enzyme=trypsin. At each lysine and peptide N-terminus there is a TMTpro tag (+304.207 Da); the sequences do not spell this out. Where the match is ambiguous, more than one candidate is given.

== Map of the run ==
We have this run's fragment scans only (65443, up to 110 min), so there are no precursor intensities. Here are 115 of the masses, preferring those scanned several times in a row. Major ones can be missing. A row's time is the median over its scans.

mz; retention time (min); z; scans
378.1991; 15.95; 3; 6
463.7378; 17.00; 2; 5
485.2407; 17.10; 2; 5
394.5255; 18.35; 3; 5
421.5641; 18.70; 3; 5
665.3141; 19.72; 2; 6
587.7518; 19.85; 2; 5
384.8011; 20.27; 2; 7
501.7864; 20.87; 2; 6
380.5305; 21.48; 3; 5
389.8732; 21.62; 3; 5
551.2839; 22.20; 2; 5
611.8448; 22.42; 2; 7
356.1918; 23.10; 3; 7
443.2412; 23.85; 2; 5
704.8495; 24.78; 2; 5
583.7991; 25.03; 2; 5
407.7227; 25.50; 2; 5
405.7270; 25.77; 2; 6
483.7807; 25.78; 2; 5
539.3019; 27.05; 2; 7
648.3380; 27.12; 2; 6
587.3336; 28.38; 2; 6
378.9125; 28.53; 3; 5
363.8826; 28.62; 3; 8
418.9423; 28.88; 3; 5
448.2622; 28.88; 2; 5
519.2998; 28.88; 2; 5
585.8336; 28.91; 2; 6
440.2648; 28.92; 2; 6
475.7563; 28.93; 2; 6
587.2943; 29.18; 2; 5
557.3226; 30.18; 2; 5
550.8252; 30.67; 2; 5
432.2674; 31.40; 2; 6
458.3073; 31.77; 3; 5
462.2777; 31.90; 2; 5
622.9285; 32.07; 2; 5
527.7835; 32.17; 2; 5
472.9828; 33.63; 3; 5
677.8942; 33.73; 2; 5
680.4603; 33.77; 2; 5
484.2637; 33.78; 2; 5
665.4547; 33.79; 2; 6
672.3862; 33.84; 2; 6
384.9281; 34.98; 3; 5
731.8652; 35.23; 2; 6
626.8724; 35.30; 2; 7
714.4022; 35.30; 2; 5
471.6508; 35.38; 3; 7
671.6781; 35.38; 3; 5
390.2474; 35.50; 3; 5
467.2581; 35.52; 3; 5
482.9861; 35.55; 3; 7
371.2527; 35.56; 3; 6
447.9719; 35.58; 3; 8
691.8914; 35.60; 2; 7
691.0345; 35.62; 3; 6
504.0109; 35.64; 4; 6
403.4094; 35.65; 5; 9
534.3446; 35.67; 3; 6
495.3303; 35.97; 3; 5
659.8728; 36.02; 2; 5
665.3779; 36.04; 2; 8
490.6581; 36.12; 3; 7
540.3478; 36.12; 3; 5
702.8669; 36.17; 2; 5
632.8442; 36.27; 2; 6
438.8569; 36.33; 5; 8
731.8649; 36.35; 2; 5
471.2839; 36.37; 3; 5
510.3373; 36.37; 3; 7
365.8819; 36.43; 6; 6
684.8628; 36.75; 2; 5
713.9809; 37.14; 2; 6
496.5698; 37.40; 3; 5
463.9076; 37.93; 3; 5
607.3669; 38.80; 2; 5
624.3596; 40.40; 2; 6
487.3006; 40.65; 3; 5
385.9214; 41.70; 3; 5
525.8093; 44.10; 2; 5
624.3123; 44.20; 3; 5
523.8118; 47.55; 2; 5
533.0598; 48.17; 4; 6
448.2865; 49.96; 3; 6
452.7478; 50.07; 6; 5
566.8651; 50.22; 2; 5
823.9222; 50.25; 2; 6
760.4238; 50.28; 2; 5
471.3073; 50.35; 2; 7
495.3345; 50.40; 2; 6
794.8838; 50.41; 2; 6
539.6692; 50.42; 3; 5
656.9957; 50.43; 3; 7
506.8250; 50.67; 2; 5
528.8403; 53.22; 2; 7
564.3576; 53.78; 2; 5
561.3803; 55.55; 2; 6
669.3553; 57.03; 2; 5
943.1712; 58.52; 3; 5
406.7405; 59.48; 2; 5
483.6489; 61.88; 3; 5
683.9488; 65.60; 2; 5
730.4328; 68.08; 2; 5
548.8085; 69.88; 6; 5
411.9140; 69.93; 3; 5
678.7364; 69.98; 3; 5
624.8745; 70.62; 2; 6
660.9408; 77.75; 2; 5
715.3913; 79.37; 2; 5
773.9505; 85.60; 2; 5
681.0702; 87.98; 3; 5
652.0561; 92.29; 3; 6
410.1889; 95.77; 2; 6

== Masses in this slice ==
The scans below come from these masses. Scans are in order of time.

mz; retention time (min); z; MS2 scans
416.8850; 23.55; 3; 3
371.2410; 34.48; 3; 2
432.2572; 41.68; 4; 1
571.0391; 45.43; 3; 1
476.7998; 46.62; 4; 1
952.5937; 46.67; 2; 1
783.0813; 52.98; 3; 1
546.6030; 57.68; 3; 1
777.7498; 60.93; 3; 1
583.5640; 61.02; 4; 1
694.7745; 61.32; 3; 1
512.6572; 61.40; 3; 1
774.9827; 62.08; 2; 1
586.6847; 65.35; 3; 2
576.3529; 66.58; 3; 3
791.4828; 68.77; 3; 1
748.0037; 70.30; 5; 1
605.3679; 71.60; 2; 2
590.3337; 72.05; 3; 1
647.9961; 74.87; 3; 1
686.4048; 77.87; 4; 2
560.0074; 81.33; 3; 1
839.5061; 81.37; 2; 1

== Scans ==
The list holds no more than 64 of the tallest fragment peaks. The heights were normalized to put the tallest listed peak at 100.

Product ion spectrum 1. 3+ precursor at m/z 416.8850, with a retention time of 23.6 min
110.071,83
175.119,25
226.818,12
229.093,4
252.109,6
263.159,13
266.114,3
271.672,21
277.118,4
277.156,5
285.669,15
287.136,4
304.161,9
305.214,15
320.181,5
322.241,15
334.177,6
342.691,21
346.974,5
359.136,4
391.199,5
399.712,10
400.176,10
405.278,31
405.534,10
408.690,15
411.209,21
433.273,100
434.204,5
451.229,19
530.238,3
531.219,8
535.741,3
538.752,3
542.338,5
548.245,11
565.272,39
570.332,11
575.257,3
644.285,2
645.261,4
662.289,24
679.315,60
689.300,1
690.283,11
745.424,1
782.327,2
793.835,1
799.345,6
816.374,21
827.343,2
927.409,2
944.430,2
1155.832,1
Fragment ions: 175.119: y1, 304.161: y2, 451.229: y3, 565.272: y4, 679.315: y5, 816.374: y6, 408.690: y6^2, 433.273: b1, 570.332: b2, 285.669: b2^2, 342.691: b3^2, 399.712: b4^2, 287.136: y2-17, 434.204: y3-17, 548.245: y4-17, 662.289: y5-17, 799.345: y6-17, 400.176: y6-17^2, 277.156: b2-17^2, 334.177: b3-17^2, 391.199: b4-17^2, 405.278: a1, 542.338: a2, 411.209: prec-17^3, 229.093: NN internal, 252.109: HN internal, 277.118: FE internal, 110.071: imm(H), 305.214: intact tag
Best hit: QHNNFER
Estimated confidence: high

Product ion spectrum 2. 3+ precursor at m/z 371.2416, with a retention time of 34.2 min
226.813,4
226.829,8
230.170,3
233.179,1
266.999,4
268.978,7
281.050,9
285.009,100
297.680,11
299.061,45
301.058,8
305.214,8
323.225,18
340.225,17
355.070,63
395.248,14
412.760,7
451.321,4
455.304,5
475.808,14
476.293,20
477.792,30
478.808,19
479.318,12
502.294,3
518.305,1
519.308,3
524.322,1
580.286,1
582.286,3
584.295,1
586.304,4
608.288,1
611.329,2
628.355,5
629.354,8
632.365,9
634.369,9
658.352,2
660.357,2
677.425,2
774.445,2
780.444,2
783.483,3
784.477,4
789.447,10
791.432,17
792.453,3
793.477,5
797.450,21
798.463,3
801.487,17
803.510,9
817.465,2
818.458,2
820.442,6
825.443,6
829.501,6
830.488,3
Fragment ions: no ion series assigned
Best hit: unknown

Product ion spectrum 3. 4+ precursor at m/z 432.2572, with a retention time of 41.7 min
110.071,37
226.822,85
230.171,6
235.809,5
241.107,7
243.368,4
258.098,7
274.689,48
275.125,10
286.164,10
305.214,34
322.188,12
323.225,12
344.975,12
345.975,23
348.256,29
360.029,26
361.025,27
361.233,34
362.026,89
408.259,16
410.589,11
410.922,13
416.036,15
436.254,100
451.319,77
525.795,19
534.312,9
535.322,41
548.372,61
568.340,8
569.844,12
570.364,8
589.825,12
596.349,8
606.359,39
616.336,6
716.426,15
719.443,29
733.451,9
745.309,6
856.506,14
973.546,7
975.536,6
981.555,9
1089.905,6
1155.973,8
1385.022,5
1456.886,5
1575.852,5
Fragment ions: 451.319: y1, 548.372: y2, 274.689: y2^2, 733.451: y4, 596.349: y8^2, 436.254: b1, 535.322: b2, 606.359: b3, 719.443: b4, 856.506: b5, 525.795: b7^2, 589.825: b8^2, 716.426: y4-17, 408.259: a1, 275.125: HH internal, 322.188: ALH internal, 110.071: imm(H), 305.214: intact tag
Best hit: MVALHHGQPK
Estimated confidence: high

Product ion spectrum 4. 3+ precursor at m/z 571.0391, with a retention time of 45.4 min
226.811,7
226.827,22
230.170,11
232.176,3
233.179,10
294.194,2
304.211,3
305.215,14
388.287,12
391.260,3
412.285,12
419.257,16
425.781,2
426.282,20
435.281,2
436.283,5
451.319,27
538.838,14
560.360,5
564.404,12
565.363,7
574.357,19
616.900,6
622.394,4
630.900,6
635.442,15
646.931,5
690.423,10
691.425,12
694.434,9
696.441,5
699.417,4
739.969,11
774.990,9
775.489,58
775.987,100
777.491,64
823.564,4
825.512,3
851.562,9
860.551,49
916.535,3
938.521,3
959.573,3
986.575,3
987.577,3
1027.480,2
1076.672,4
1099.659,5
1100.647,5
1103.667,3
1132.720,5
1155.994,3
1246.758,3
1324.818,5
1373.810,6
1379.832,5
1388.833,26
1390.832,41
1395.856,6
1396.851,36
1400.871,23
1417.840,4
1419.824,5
Fragment ions: 451.319: y1, 564.404: y2, 635.442: y3, 860.551: y5, 646.931: y6^2, 419.257: b1, 851.562: b2, 426.282: b2^2, 1076.672: b4, 538.838: b4^2, 574.357: b5^2, 630.900: b6^2, 391.260: a1, 823.564: a2, 565.363: prec-17^3, 305.215: intact tag
Best hit: NKPQALK
Estimated confidence: high

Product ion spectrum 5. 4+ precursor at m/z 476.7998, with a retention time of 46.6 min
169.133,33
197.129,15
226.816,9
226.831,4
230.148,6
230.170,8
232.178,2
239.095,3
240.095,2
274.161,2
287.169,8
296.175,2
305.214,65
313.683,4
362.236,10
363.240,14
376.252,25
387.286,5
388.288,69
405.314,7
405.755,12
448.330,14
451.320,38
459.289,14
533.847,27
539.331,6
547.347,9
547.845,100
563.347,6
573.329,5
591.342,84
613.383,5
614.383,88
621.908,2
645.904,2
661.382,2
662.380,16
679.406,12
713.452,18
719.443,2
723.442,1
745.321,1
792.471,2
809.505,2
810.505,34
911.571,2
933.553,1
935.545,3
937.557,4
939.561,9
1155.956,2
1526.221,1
Fragment ions: 451.320: y1, 614.383: y2, 713.452: y3, 810.505: y4, 405.755: y4^2, 621.908: y5^2, 376.252: b1, 591.342: b3, 662.380: b4, 547.845: b5^2, 645.904: b7^2, 459.289: b2-18, 573.329: b3-18, 539.331: b5-17^2, 563.347: a3, 169.133: PV-28 internal, 197.129: PV internal, 305.214: intact tag
Best hit: ATNAKPVYK
Estimated confidence: high

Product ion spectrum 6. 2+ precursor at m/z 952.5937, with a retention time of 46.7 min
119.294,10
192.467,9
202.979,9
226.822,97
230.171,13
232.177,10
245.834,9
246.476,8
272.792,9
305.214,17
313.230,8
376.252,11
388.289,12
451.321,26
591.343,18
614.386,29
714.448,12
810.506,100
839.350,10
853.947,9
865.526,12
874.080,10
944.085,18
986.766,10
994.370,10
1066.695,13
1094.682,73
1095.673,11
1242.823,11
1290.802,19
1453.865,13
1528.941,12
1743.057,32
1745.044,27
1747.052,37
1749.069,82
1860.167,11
The same neutral mass as scan 5, at another charge and at about the same time. The peaks in common include that scan's b1, b3, y1, y2 and y4.
Fragment ions: 451.321: y1, 614.386: y2, 810.506: y4, 714.448: y7^2, 1528.941: y8, 376.252: b1, 591.343: b3, 1094.682: b5, 1290.802: b7, 1453.865: b8, 1066.695: a5, 944.085: prec-17^2, 305.214: intact tag
Best hit: ATNAKPVYK
Estimated confidence: high

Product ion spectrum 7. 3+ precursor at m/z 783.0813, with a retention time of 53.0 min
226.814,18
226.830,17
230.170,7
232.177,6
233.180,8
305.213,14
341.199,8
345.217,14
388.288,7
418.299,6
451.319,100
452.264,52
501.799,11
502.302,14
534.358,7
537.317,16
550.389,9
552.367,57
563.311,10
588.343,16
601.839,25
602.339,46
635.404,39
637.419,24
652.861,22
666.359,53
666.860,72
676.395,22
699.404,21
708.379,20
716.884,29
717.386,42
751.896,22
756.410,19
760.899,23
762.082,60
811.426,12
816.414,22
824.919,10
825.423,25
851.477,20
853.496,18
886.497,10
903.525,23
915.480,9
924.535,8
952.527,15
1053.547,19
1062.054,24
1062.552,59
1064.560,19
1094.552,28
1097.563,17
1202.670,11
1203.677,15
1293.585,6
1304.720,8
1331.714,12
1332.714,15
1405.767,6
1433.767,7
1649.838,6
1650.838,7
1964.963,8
Fragment ions: 451.319: y1, 552.367: y2, 699.404: y3, 915.480: y5, 418.299: b1, 345.217: b3^2, 903.525: b5, 452.264: b5^2, 501.799: b6^2, 537.317: b7^2, 1202.670: b8, 601.839: b8^2, 1331.714: b9, 666.359: b9^2, 716.884: b10^2, 824.919: b12^2, 534.358: y2-18, 635.404: y3-64, 341.199: y3-18^2, 811.426: y4-17, 851.477: y5-64, 952.527: y6-64, 886.497: b5-17, 816.414: b12-17^2, 305.213: intact tag, 502.302: b6^2 13C, 666.860: b9^2 13C, 717.386: b10^2 13C, 1203.677: b8 13C, 1332.714: b9 13C
Best hit: IRDVDVAEETSEM(+15.99)TK
Estimated confidence: high

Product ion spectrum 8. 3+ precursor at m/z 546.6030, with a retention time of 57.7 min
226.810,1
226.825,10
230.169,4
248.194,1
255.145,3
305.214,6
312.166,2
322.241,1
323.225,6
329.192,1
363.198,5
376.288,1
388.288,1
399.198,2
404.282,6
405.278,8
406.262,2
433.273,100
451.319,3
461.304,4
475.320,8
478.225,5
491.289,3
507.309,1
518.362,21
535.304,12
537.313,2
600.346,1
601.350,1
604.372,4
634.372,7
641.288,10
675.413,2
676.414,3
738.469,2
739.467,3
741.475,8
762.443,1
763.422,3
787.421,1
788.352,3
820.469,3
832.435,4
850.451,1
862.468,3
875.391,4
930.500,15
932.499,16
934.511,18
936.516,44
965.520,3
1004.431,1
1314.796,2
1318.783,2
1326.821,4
Fragment ions: 363.198: y3, 478.225: y4, 641.288: y5, 788.352: y6, 875.391: y7, 1004.431: y8, 406.262: b1, 535.304: b2, 634.372: b3, 763.422: b4, 850.451: b5, 832.435: b5-18, 507.309: a2, 305.214: intact tag
Best hit: TEVESFYDSTR
Estimated confidence: fairly high
Another precursor seems to contribute: WLASGPR, 2+, precursor 545.82. Ions: 329.192: y3, 600.346: y6, 675.413: b3, 762.443: b4

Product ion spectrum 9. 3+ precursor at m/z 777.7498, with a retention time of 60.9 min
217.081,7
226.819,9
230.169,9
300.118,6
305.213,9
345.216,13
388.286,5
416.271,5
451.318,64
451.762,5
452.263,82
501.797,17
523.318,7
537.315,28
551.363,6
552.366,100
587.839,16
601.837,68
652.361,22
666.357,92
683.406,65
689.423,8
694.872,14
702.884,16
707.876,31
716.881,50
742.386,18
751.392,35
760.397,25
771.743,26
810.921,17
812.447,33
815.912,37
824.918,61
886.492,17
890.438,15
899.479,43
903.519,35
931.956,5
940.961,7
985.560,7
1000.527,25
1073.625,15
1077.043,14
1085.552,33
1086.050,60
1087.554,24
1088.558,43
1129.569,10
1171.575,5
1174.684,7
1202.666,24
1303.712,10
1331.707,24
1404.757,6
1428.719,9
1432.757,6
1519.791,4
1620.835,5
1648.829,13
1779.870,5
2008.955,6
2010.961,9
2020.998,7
Against scan 7, this peptide measures about 15.99 Da lighter. Shared peaks include scan 7's b8, b8^2, b9, b9^2, b10^2, b12^2, y1 and y2. Shifted by that mass: scan 7's y3 to 683.406, y5 to 899.479.
Fragment ions: 451.318: y1, 552.366: y2, 683.406: y3, 812.447: y4, 899.479: y5, 1000.527: y6, 1129.569: y7, 1428.719: y10, 689.423: b3, 345.216: b3^2, 903.519: b5, 452.263: b5^2, 501.797: b6^2, 1073.625: b7, 537.315: b7^2, 1202.666: b8, 601.837: b8^2, 1331.707: b9, 666.357: b9^2, 1432.757: b10, 716.881: b10^2, 1519.791: b11, 760.397: b11^2, 1648.829: b12, 824.918: b12^2, 1779.870: b13, 890.438: b13^2, 940.961: b14^2, 886.492: b5-17, 985.560: b6-17, 707.876: b10-18^2, 751.392: b11-18^2, 815.912: b12-18^2, 931.956: b14-18^2, 1303.712: a9, 1404.757: a10, 1620.835: a12, 771.743: prec-18^3, 217.081: SE internal, 305.213: intact tag
Best hit: IRDVDVAEETSEMTK
Estimated confidence: high

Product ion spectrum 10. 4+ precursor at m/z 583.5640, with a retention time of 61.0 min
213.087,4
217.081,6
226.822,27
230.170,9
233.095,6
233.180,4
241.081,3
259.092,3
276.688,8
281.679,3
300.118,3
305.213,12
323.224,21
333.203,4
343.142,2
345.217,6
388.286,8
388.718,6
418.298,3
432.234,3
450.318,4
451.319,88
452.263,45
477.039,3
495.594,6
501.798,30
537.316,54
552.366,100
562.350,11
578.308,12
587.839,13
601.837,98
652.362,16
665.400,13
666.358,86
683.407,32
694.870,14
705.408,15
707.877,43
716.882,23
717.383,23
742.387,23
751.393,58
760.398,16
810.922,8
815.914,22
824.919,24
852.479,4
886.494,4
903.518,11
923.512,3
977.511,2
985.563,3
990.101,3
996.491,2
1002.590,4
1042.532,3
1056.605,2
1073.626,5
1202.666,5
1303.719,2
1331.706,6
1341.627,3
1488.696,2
The same neutral mass as scan 9, in a different charge state and at about the same time. Recurring here: that scan's b9, b9^2, b10^2, b11^2, b12^2, y1, y2 and y3.
Fragment ions: 451.319: y1, 552.366: y2, 276.688: y2^2, 683.407: y3, 418.298: b1, 345.217: b3^2, 903.518: b5, 452.263: b5^2, 1002.590: b6, 501.798: b6^2, 1073.626: b7, 537.316: b7^2, 1202.666: b8, 601.837: b8^2, 1331.706: b9, 666.358: b9^2, 716.882: b10^2, 760.398: b11^2, 824.919: b12^2, 665.400: y3-18, 333.203: y3-18^2, 886.494: b5-17, 985.563: b6-17, 1056.605: b7-17, 707.877: b10-18^2, 751.393: b11-18^2, 815.914: b12-18^2, 1303.719: a9, 217.081: SE internal, 233.095: MT internal, 241.081: EE-18 internal, 259.092: EE internal, 305.213: intact tag, 717.383: b10^2 13C
Best hit: IRDVDVAEETSEMTK
Estimated confidence: high

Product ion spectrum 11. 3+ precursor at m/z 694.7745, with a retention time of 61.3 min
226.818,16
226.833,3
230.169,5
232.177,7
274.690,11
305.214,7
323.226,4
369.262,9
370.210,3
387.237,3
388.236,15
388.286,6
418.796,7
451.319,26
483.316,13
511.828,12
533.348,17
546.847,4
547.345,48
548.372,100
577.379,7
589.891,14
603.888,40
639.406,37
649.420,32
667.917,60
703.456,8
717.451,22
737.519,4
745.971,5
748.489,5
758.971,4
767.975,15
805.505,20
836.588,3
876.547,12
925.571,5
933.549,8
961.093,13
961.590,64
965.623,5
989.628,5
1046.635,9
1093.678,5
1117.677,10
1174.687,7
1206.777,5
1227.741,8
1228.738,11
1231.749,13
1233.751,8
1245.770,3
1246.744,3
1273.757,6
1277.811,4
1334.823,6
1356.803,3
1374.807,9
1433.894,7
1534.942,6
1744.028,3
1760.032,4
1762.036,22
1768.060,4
Fragment ions: 451.319: y1, 548.372: y2, 274.690: y2^2, 649.420: y3, 748.489: y4, 805.505: y5, 876.547: y6, 989.628: y7, 737.519: b1, 369.262: b1^2, 836.588: b2, 418.796: b2^2, 965.623: b3, 483.316: b3^2, 511.828: b4^2, 1093.678: b5, 547.345: b5^2, 1206.777: b6, 603.888: b6^2, 1277.811: b7, 639.406: b7^2, 1334.823: b8, 667.917: b8^2, 1433.894: b9, 717.451: b9^2, 1534.942: b10, 767.975: b10^2, 758.971: b10-18^2, 305.214: intact tag
Best hit: KVEGALAGVTPK
Estimated confidence: high

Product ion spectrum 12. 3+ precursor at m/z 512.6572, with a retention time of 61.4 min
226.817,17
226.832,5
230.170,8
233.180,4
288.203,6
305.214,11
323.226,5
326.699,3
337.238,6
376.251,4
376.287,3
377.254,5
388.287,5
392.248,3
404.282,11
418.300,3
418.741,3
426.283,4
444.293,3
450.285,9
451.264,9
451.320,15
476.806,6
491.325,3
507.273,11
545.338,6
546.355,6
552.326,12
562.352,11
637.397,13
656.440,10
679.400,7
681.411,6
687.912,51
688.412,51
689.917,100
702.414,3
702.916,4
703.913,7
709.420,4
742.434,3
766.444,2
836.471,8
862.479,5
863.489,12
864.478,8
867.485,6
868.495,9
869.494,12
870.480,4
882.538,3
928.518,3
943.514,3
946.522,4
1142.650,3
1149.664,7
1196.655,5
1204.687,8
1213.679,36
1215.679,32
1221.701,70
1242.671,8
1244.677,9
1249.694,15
Fragment ions: 451.320: y1, 637.397: y2, 766.444: y3, 863.489: y4, 404.282: b1, 337.238: b3^2, 450.285: b5^2, 656.440: b3-17, 377.254: b4-17^2, 882.538: b5-17, 376.287: a1, 305.214: intact tag
Best hit: VLRPEWK
Estimated confidence: fairly high

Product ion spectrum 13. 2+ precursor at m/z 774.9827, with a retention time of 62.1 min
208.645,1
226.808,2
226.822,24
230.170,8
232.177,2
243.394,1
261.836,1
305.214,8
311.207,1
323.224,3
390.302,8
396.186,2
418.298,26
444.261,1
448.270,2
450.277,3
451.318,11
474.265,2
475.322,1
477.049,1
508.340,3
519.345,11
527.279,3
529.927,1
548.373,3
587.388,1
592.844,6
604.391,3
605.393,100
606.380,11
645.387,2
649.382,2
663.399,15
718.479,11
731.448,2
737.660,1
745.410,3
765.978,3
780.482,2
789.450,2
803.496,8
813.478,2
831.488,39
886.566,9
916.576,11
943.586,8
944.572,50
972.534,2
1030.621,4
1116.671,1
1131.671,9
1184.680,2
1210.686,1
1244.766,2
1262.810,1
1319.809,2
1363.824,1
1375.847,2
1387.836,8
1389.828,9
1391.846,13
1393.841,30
Fragment ions: 451.318: y1, 508.340: y2, 605.393: y3, 718.479: y4, 886.566: y6, 943.586: y7, 1030.621: y8, 1131.671: y9, 418.298: b1, 519.345: b2, 606.380: b3, 663.399: b4, 831.488: b6, 944.572: b7, 645.387: b4-18, 813.478: b6-18, 390.302: a1, 803.496: a6, 916.576: a7, 765.978: prec-18^2, 305.214: intact tag
Best hit: LTSGPALPGK
Estimated confidence: high

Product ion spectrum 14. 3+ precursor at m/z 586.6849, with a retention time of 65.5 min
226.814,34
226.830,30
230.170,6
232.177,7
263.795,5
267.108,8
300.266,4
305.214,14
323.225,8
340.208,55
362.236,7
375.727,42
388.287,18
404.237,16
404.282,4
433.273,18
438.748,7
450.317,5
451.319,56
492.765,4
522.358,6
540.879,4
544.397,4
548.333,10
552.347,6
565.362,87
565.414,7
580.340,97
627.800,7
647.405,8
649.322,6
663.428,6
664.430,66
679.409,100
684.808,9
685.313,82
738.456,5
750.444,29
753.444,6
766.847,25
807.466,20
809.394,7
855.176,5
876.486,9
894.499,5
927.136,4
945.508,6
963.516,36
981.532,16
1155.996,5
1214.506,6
Fragment ions: 451.319: y1, 565.362: y2, 664.430: y3, 362.236: b1, 433.273: b2, 580.340: b3, 679.409: b4, 750.444: b5, 807.466: b6, 894.499: b7, 981.532: b8, 548.333: y2-17, 647.405: y3-17, 876.486: b7-18, 963.516: b8-18, 552.347: a3, 305.214: intact tag
Best hit: GAFVAGSSIVNK
Estimated confidence: high

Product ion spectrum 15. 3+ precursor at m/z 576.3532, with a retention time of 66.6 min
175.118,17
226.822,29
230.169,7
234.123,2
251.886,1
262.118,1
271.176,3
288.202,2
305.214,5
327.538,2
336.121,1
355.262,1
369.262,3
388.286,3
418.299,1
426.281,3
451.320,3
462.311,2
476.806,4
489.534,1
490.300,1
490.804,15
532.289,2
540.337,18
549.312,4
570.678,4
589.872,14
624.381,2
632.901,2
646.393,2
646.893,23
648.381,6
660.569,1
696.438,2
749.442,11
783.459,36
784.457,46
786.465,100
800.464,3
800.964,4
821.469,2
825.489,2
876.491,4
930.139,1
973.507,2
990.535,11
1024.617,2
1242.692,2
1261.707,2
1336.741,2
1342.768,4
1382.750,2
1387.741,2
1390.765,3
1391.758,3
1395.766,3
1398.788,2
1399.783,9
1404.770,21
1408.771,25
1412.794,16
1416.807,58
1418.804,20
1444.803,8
Fragment ions: 175.118: y1, 288.202: y2, 549.312: y4, 648.381: y5, 876.491: y7, 990.535: y8, 369.262: b1^2, 426.281: b2^2, 490.804: b3^2, 540.337: b4^2, 589.872: b5^2, 646.893: b6^2, 271.176: y2-17, 532.289: y4-17, 973.507: y8-17, 570.678: prec-17^3, 305.214: intact tag
Best hit: KNEVVNFLR
Estimated confidence: high

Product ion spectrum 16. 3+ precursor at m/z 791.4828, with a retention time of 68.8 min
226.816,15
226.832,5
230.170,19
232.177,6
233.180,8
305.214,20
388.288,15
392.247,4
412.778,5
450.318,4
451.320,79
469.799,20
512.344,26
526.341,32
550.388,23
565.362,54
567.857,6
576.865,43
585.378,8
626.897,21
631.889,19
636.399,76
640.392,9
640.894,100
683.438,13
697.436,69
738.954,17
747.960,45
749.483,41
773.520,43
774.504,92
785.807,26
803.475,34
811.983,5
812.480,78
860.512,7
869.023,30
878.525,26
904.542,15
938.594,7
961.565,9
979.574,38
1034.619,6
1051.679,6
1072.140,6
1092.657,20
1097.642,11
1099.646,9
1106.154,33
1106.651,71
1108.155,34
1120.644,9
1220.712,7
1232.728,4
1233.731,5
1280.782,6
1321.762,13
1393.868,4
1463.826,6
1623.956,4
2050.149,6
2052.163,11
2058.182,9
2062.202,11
Fragment ions: 451.320: y1, 565.362: y2, 636.399: y3, 749.483: y4, 878.525: y5, 979.574: y6, 1092.657: y7, 1220.712: y8, 1321.762: y9, 392.247: b1, 412.778: b2^2, 938.594: b3, 469.799: b3^2, 1051.679: b4, 526.341: b4^2, 576.865: b5^2, 1280.782: b6, 640.894: b6^2, 1393.868: b7, 697.436: b7^2, 747.960: b8^2, 1623.956: b9, 812.480: b9^2, 869.023: b10^2, 904.542: b11^2, 961.565: b12^2, 860.512: y5-18, 567.857: b5-18^2, 631.889: b6-18^2, 738.954: b8-18^2, 803.475: b9-18^2, 785.807: prec-17^3, 305.214: intact tag
Best hit: SKNITQLTELANK
Estimated confidence: high

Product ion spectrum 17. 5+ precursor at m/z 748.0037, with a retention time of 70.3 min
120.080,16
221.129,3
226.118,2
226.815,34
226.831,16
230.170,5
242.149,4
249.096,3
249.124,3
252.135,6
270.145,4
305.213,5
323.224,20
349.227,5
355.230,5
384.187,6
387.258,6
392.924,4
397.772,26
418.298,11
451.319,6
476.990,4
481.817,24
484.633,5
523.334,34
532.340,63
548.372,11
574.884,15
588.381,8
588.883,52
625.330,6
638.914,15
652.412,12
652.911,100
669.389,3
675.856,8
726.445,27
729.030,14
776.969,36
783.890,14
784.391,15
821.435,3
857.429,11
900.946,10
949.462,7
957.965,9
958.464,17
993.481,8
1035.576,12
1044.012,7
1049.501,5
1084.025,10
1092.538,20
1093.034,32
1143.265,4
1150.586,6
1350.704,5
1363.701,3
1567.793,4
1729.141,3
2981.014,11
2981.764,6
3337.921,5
Fragment ions: no ion series assigned
Best hit: not identified

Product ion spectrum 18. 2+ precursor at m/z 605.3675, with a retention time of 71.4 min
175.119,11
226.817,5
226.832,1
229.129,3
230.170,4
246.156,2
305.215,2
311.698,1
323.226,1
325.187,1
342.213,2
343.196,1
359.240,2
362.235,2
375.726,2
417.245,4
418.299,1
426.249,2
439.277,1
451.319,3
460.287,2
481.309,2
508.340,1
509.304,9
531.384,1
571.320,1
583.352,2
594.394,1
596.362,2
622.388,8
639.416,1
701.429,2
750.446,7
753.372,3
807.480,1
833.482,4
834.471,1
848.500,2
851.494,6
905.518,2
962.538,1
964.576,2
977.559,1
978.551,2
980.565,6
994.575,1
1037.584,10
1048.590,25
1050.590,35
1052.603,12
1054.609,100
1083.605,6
Fragment ions: 175.119: y1, 246.156: y2, 359.240: y3, 460.287: y4, 701.429: y6, 848.500: y7, 362.235: b1, 509.304: b2, 622.388: b3, 750.446: b4, 851.494: b5, 964.576: b6, 229.129: y2-17, 342.213: y3-17, 571.320: y5-17, 833.482: b5-18, 834.471: b5-17, 481.309: a2, 594.394: a3, 596.362: prec-18^2, 325.187: LQT-18 internal, 343.196: LQT internal, 305.215: intact tag
Best hit: GFLQTLAR
Estimated confidence: high

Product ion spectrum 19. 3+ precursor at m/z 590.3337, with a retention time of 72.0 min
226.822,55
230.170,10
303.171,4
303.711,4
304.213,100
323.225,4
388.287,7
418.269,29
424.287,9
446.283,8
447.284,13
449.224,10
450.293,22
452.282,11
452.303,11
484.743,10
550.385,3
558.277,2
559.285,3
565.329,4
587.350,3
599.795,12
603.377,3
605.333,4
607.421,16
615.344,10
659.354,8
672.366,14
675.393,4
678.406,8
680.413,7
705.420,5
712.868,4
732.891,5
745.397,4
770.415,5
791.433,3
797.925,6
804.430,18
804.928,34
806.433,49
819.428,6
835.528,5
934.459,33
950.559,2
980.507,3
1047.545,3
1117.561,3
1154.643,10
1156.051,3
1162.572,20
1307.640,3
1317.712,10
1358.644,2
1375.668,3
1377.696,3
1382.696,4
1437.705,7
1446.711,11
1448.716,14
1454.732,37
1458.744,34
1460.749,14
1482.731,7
Fragment ions: 607.421: y2, 304.213: y2^2, 835.528: y4, 418.269: y4^2, 950.559: y5, 1154.643: y7, 1317.712: y8, 659.354: y8^2, 452.282: b1, 615.344: b2, 672.366: b3, 819.428: b4, 934.459: b5, 1047.545: b6, 1162.572: b7, 705.420: y3-17, 424.287: a1, 587.350: a2
Best hit: FYGFDIDKR
Estimated confidence: high

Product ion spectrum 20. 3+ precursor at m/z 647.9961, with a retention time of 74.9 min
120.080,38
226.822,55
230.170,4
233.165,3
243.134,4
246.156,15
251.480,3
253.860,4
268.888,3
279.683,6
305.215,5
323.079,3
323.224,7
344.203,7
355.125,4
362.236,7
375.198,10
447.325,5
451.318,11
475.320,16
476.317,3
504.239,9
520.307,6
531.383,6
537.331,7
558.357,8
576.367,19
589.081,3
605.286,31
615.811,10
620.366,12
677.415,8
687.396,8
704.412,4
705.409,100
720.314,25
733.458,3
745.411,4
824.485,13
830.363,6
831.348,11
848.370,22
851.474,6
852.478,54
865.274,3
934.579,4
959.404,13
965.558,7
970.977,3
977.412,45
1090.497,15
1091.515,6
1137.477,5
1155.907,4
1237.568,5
Fragment ions: 246.156: y2, 375.198: y3, 504.239: y4, 605.286: y5, 720.314: y6, 848.370: y7, 977.412: y8, 1090.497: y9, 1237.568: y10, 362.236: b1, 475.320: b2, 576.367: b3, 705.409: b4, 852.478: b5, 965.558: b6, 830.363: y7-18, 831.348: y7-17, 959.404: y8-18, 558.357: b3-18, 687.396: b4-18, 447.325: a2, 677.415: a4, 824.485: a5, 243.134: IE internal, 120.080: imm(F), 305.215: intact tag
Best hit: GITEFIEQDTEEAR
Estimated confidence: high

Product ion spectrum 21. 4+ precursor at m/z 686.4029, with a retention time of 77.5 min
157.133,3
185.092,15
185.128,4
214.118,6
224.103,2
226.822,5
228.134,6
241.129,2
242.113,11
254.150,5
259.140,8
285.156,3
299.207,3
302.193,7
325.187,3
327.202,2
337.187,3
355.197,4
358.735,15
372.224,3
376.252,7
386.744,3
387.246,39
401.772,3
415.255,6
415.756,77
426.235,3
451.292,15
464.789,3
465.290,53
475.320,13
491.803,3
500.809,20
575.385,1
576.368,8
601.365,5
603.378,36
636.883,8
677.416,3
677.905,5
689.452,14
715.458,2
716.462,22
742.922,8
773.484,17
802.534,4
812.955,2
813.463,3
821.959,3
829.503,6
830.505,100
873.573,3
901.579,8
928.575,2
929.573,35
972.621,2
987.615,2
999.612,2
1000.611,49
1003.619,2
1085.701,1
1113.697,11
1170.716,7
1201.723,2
Fragment ions: 1003.619: y6, 1201.723: y8, 601.365: y8^2, 636.883: y9^2, 742.922: y11^2, 821.959: y13^2, 576.368: b3, 689.452: b4, 802.534: b5, 873.573: b6, 987.615: b7, 812.955: y13-18^2, 813.463: y13-18^2 13C
Best hit: TGILLANLGTPDAPTPEAVKR
Estimated confidence: fairly high

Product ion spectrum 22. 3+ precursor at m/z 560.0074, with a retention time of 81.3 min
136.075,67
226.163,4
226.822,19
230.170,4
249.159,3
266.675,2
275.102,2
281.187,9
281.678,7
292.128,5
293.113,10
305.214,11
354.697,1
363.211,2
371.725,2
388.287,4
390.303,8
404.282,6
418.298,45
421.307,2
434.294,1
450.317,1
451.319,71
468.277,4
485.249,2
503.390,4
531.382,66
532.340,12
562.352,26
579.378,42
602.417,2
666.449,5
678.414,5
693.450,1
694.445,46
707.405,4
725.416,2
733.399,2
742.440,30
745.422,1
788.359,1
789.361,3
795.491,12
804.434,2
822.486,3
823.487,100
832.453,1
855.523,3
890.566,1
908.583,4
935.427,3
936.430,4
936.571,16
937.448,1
Fragment ions: 451.319: y1, 226.163: y1^2, 579.378: y2, 742.440: y3, 371.725: y3^2, 855.523: y4, 418.298: b1, 531.382: b2, 694.445: b3, 823.487: b4, 936.571: b5, 434.294: y1-17, 562.352: y2-17, 281.678: y2-17^2, 725.416: y3-17, 363.211: y3-17^2, 390.303: a1, 503.390: a2, 666.449: a3, 795.491: a4, 908.583: a5, 275.102: YE-18 internal, 292.128: YQ internal, 293.113: YE internal, 136.075: imm(Y), 305.214: intact tag
Best hit: LIYEIYQK
Estimated confidence: high

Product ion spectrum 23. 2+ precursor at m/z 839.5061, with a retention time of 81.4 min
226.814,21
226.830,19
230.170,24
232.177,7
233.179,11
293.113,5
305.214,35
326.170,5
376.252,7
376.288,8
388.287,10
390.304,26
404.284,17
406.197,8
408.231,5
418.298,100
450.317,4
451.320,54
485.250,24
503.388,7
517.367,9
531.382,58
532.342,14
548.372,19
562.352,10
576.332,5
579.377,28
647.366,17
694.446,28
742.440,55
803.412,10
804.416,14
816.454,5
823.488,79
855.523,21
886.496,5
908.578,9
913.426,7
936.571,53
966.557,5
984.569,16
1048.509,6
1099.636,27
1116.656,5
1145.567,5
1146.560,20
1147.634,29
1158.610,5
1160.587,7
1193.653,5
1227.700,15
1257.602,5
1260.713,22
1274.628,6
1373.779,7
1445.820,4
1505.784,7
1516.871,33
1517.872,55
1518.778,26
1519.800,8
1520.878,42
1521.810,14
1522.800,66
Same neutral mass as scan 22, in a different charge state and at about the same time. The peaks in common include that scan's b2, b3, b4, b5, y1, y2, y3 and y4.
Fragment ions: 451.320: y1, 579.377: y2, 742.440: y3, 855.523: y4, 984.569: y5, 1147.634: y6, 1260.713: y7, 418.298: b1, 531.382: b2, 694.446: b3, 823.488: b4, 936.571: b5, 1099.636: b6, 1227.700: b7, 562.352: y2-17, 966.557: y5-18, 390.304: a1, 503.388: a2, 908.578: a5, 293.113: YE internal, 406.197: IYE internal, 305.214: intact tag
Best hit: LIYEIYQK
Estimated confidence: high

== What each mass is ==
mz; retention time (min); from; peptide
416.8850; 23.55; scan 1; QHNNFER
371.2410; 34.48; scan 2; no label
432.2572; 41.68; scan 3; MVALHHGQPK
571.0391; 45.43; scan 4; NKPQALK
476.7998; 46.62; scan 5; ATNAKPVYK
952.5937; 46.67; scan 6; ATNAKPVYK
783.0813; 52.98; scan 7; IRDVDVAEETSEM(+15.99)TK
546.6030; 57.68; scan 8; TEVESFYDSTR
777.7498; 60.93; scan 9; IRDVDVAEETSEMTK
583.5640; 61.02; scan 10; IRDVDVAEETSEMTK
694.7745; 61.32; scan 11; KVEGALAGVTPK
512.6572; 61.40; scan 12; VLRPEWK
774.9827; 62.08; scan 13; LTSGPALPGK
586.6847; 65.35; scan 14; GAFVAGSSIVNK
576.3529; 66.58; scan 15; KNEVVNFLR
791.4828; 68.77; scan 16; SKNITQLTELANK
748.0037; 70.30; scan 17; no label
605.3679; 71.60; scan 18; GFLQTLAR
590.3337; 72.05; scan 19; FYGFDIDKR
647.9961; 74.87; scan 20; GITEFIEQDTEEAR
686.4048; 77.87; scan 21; TGILLANLGTPDAPTPEAVKR
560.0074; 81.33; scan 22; LIYEIYQK
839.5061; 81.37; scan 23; LIYEIYQK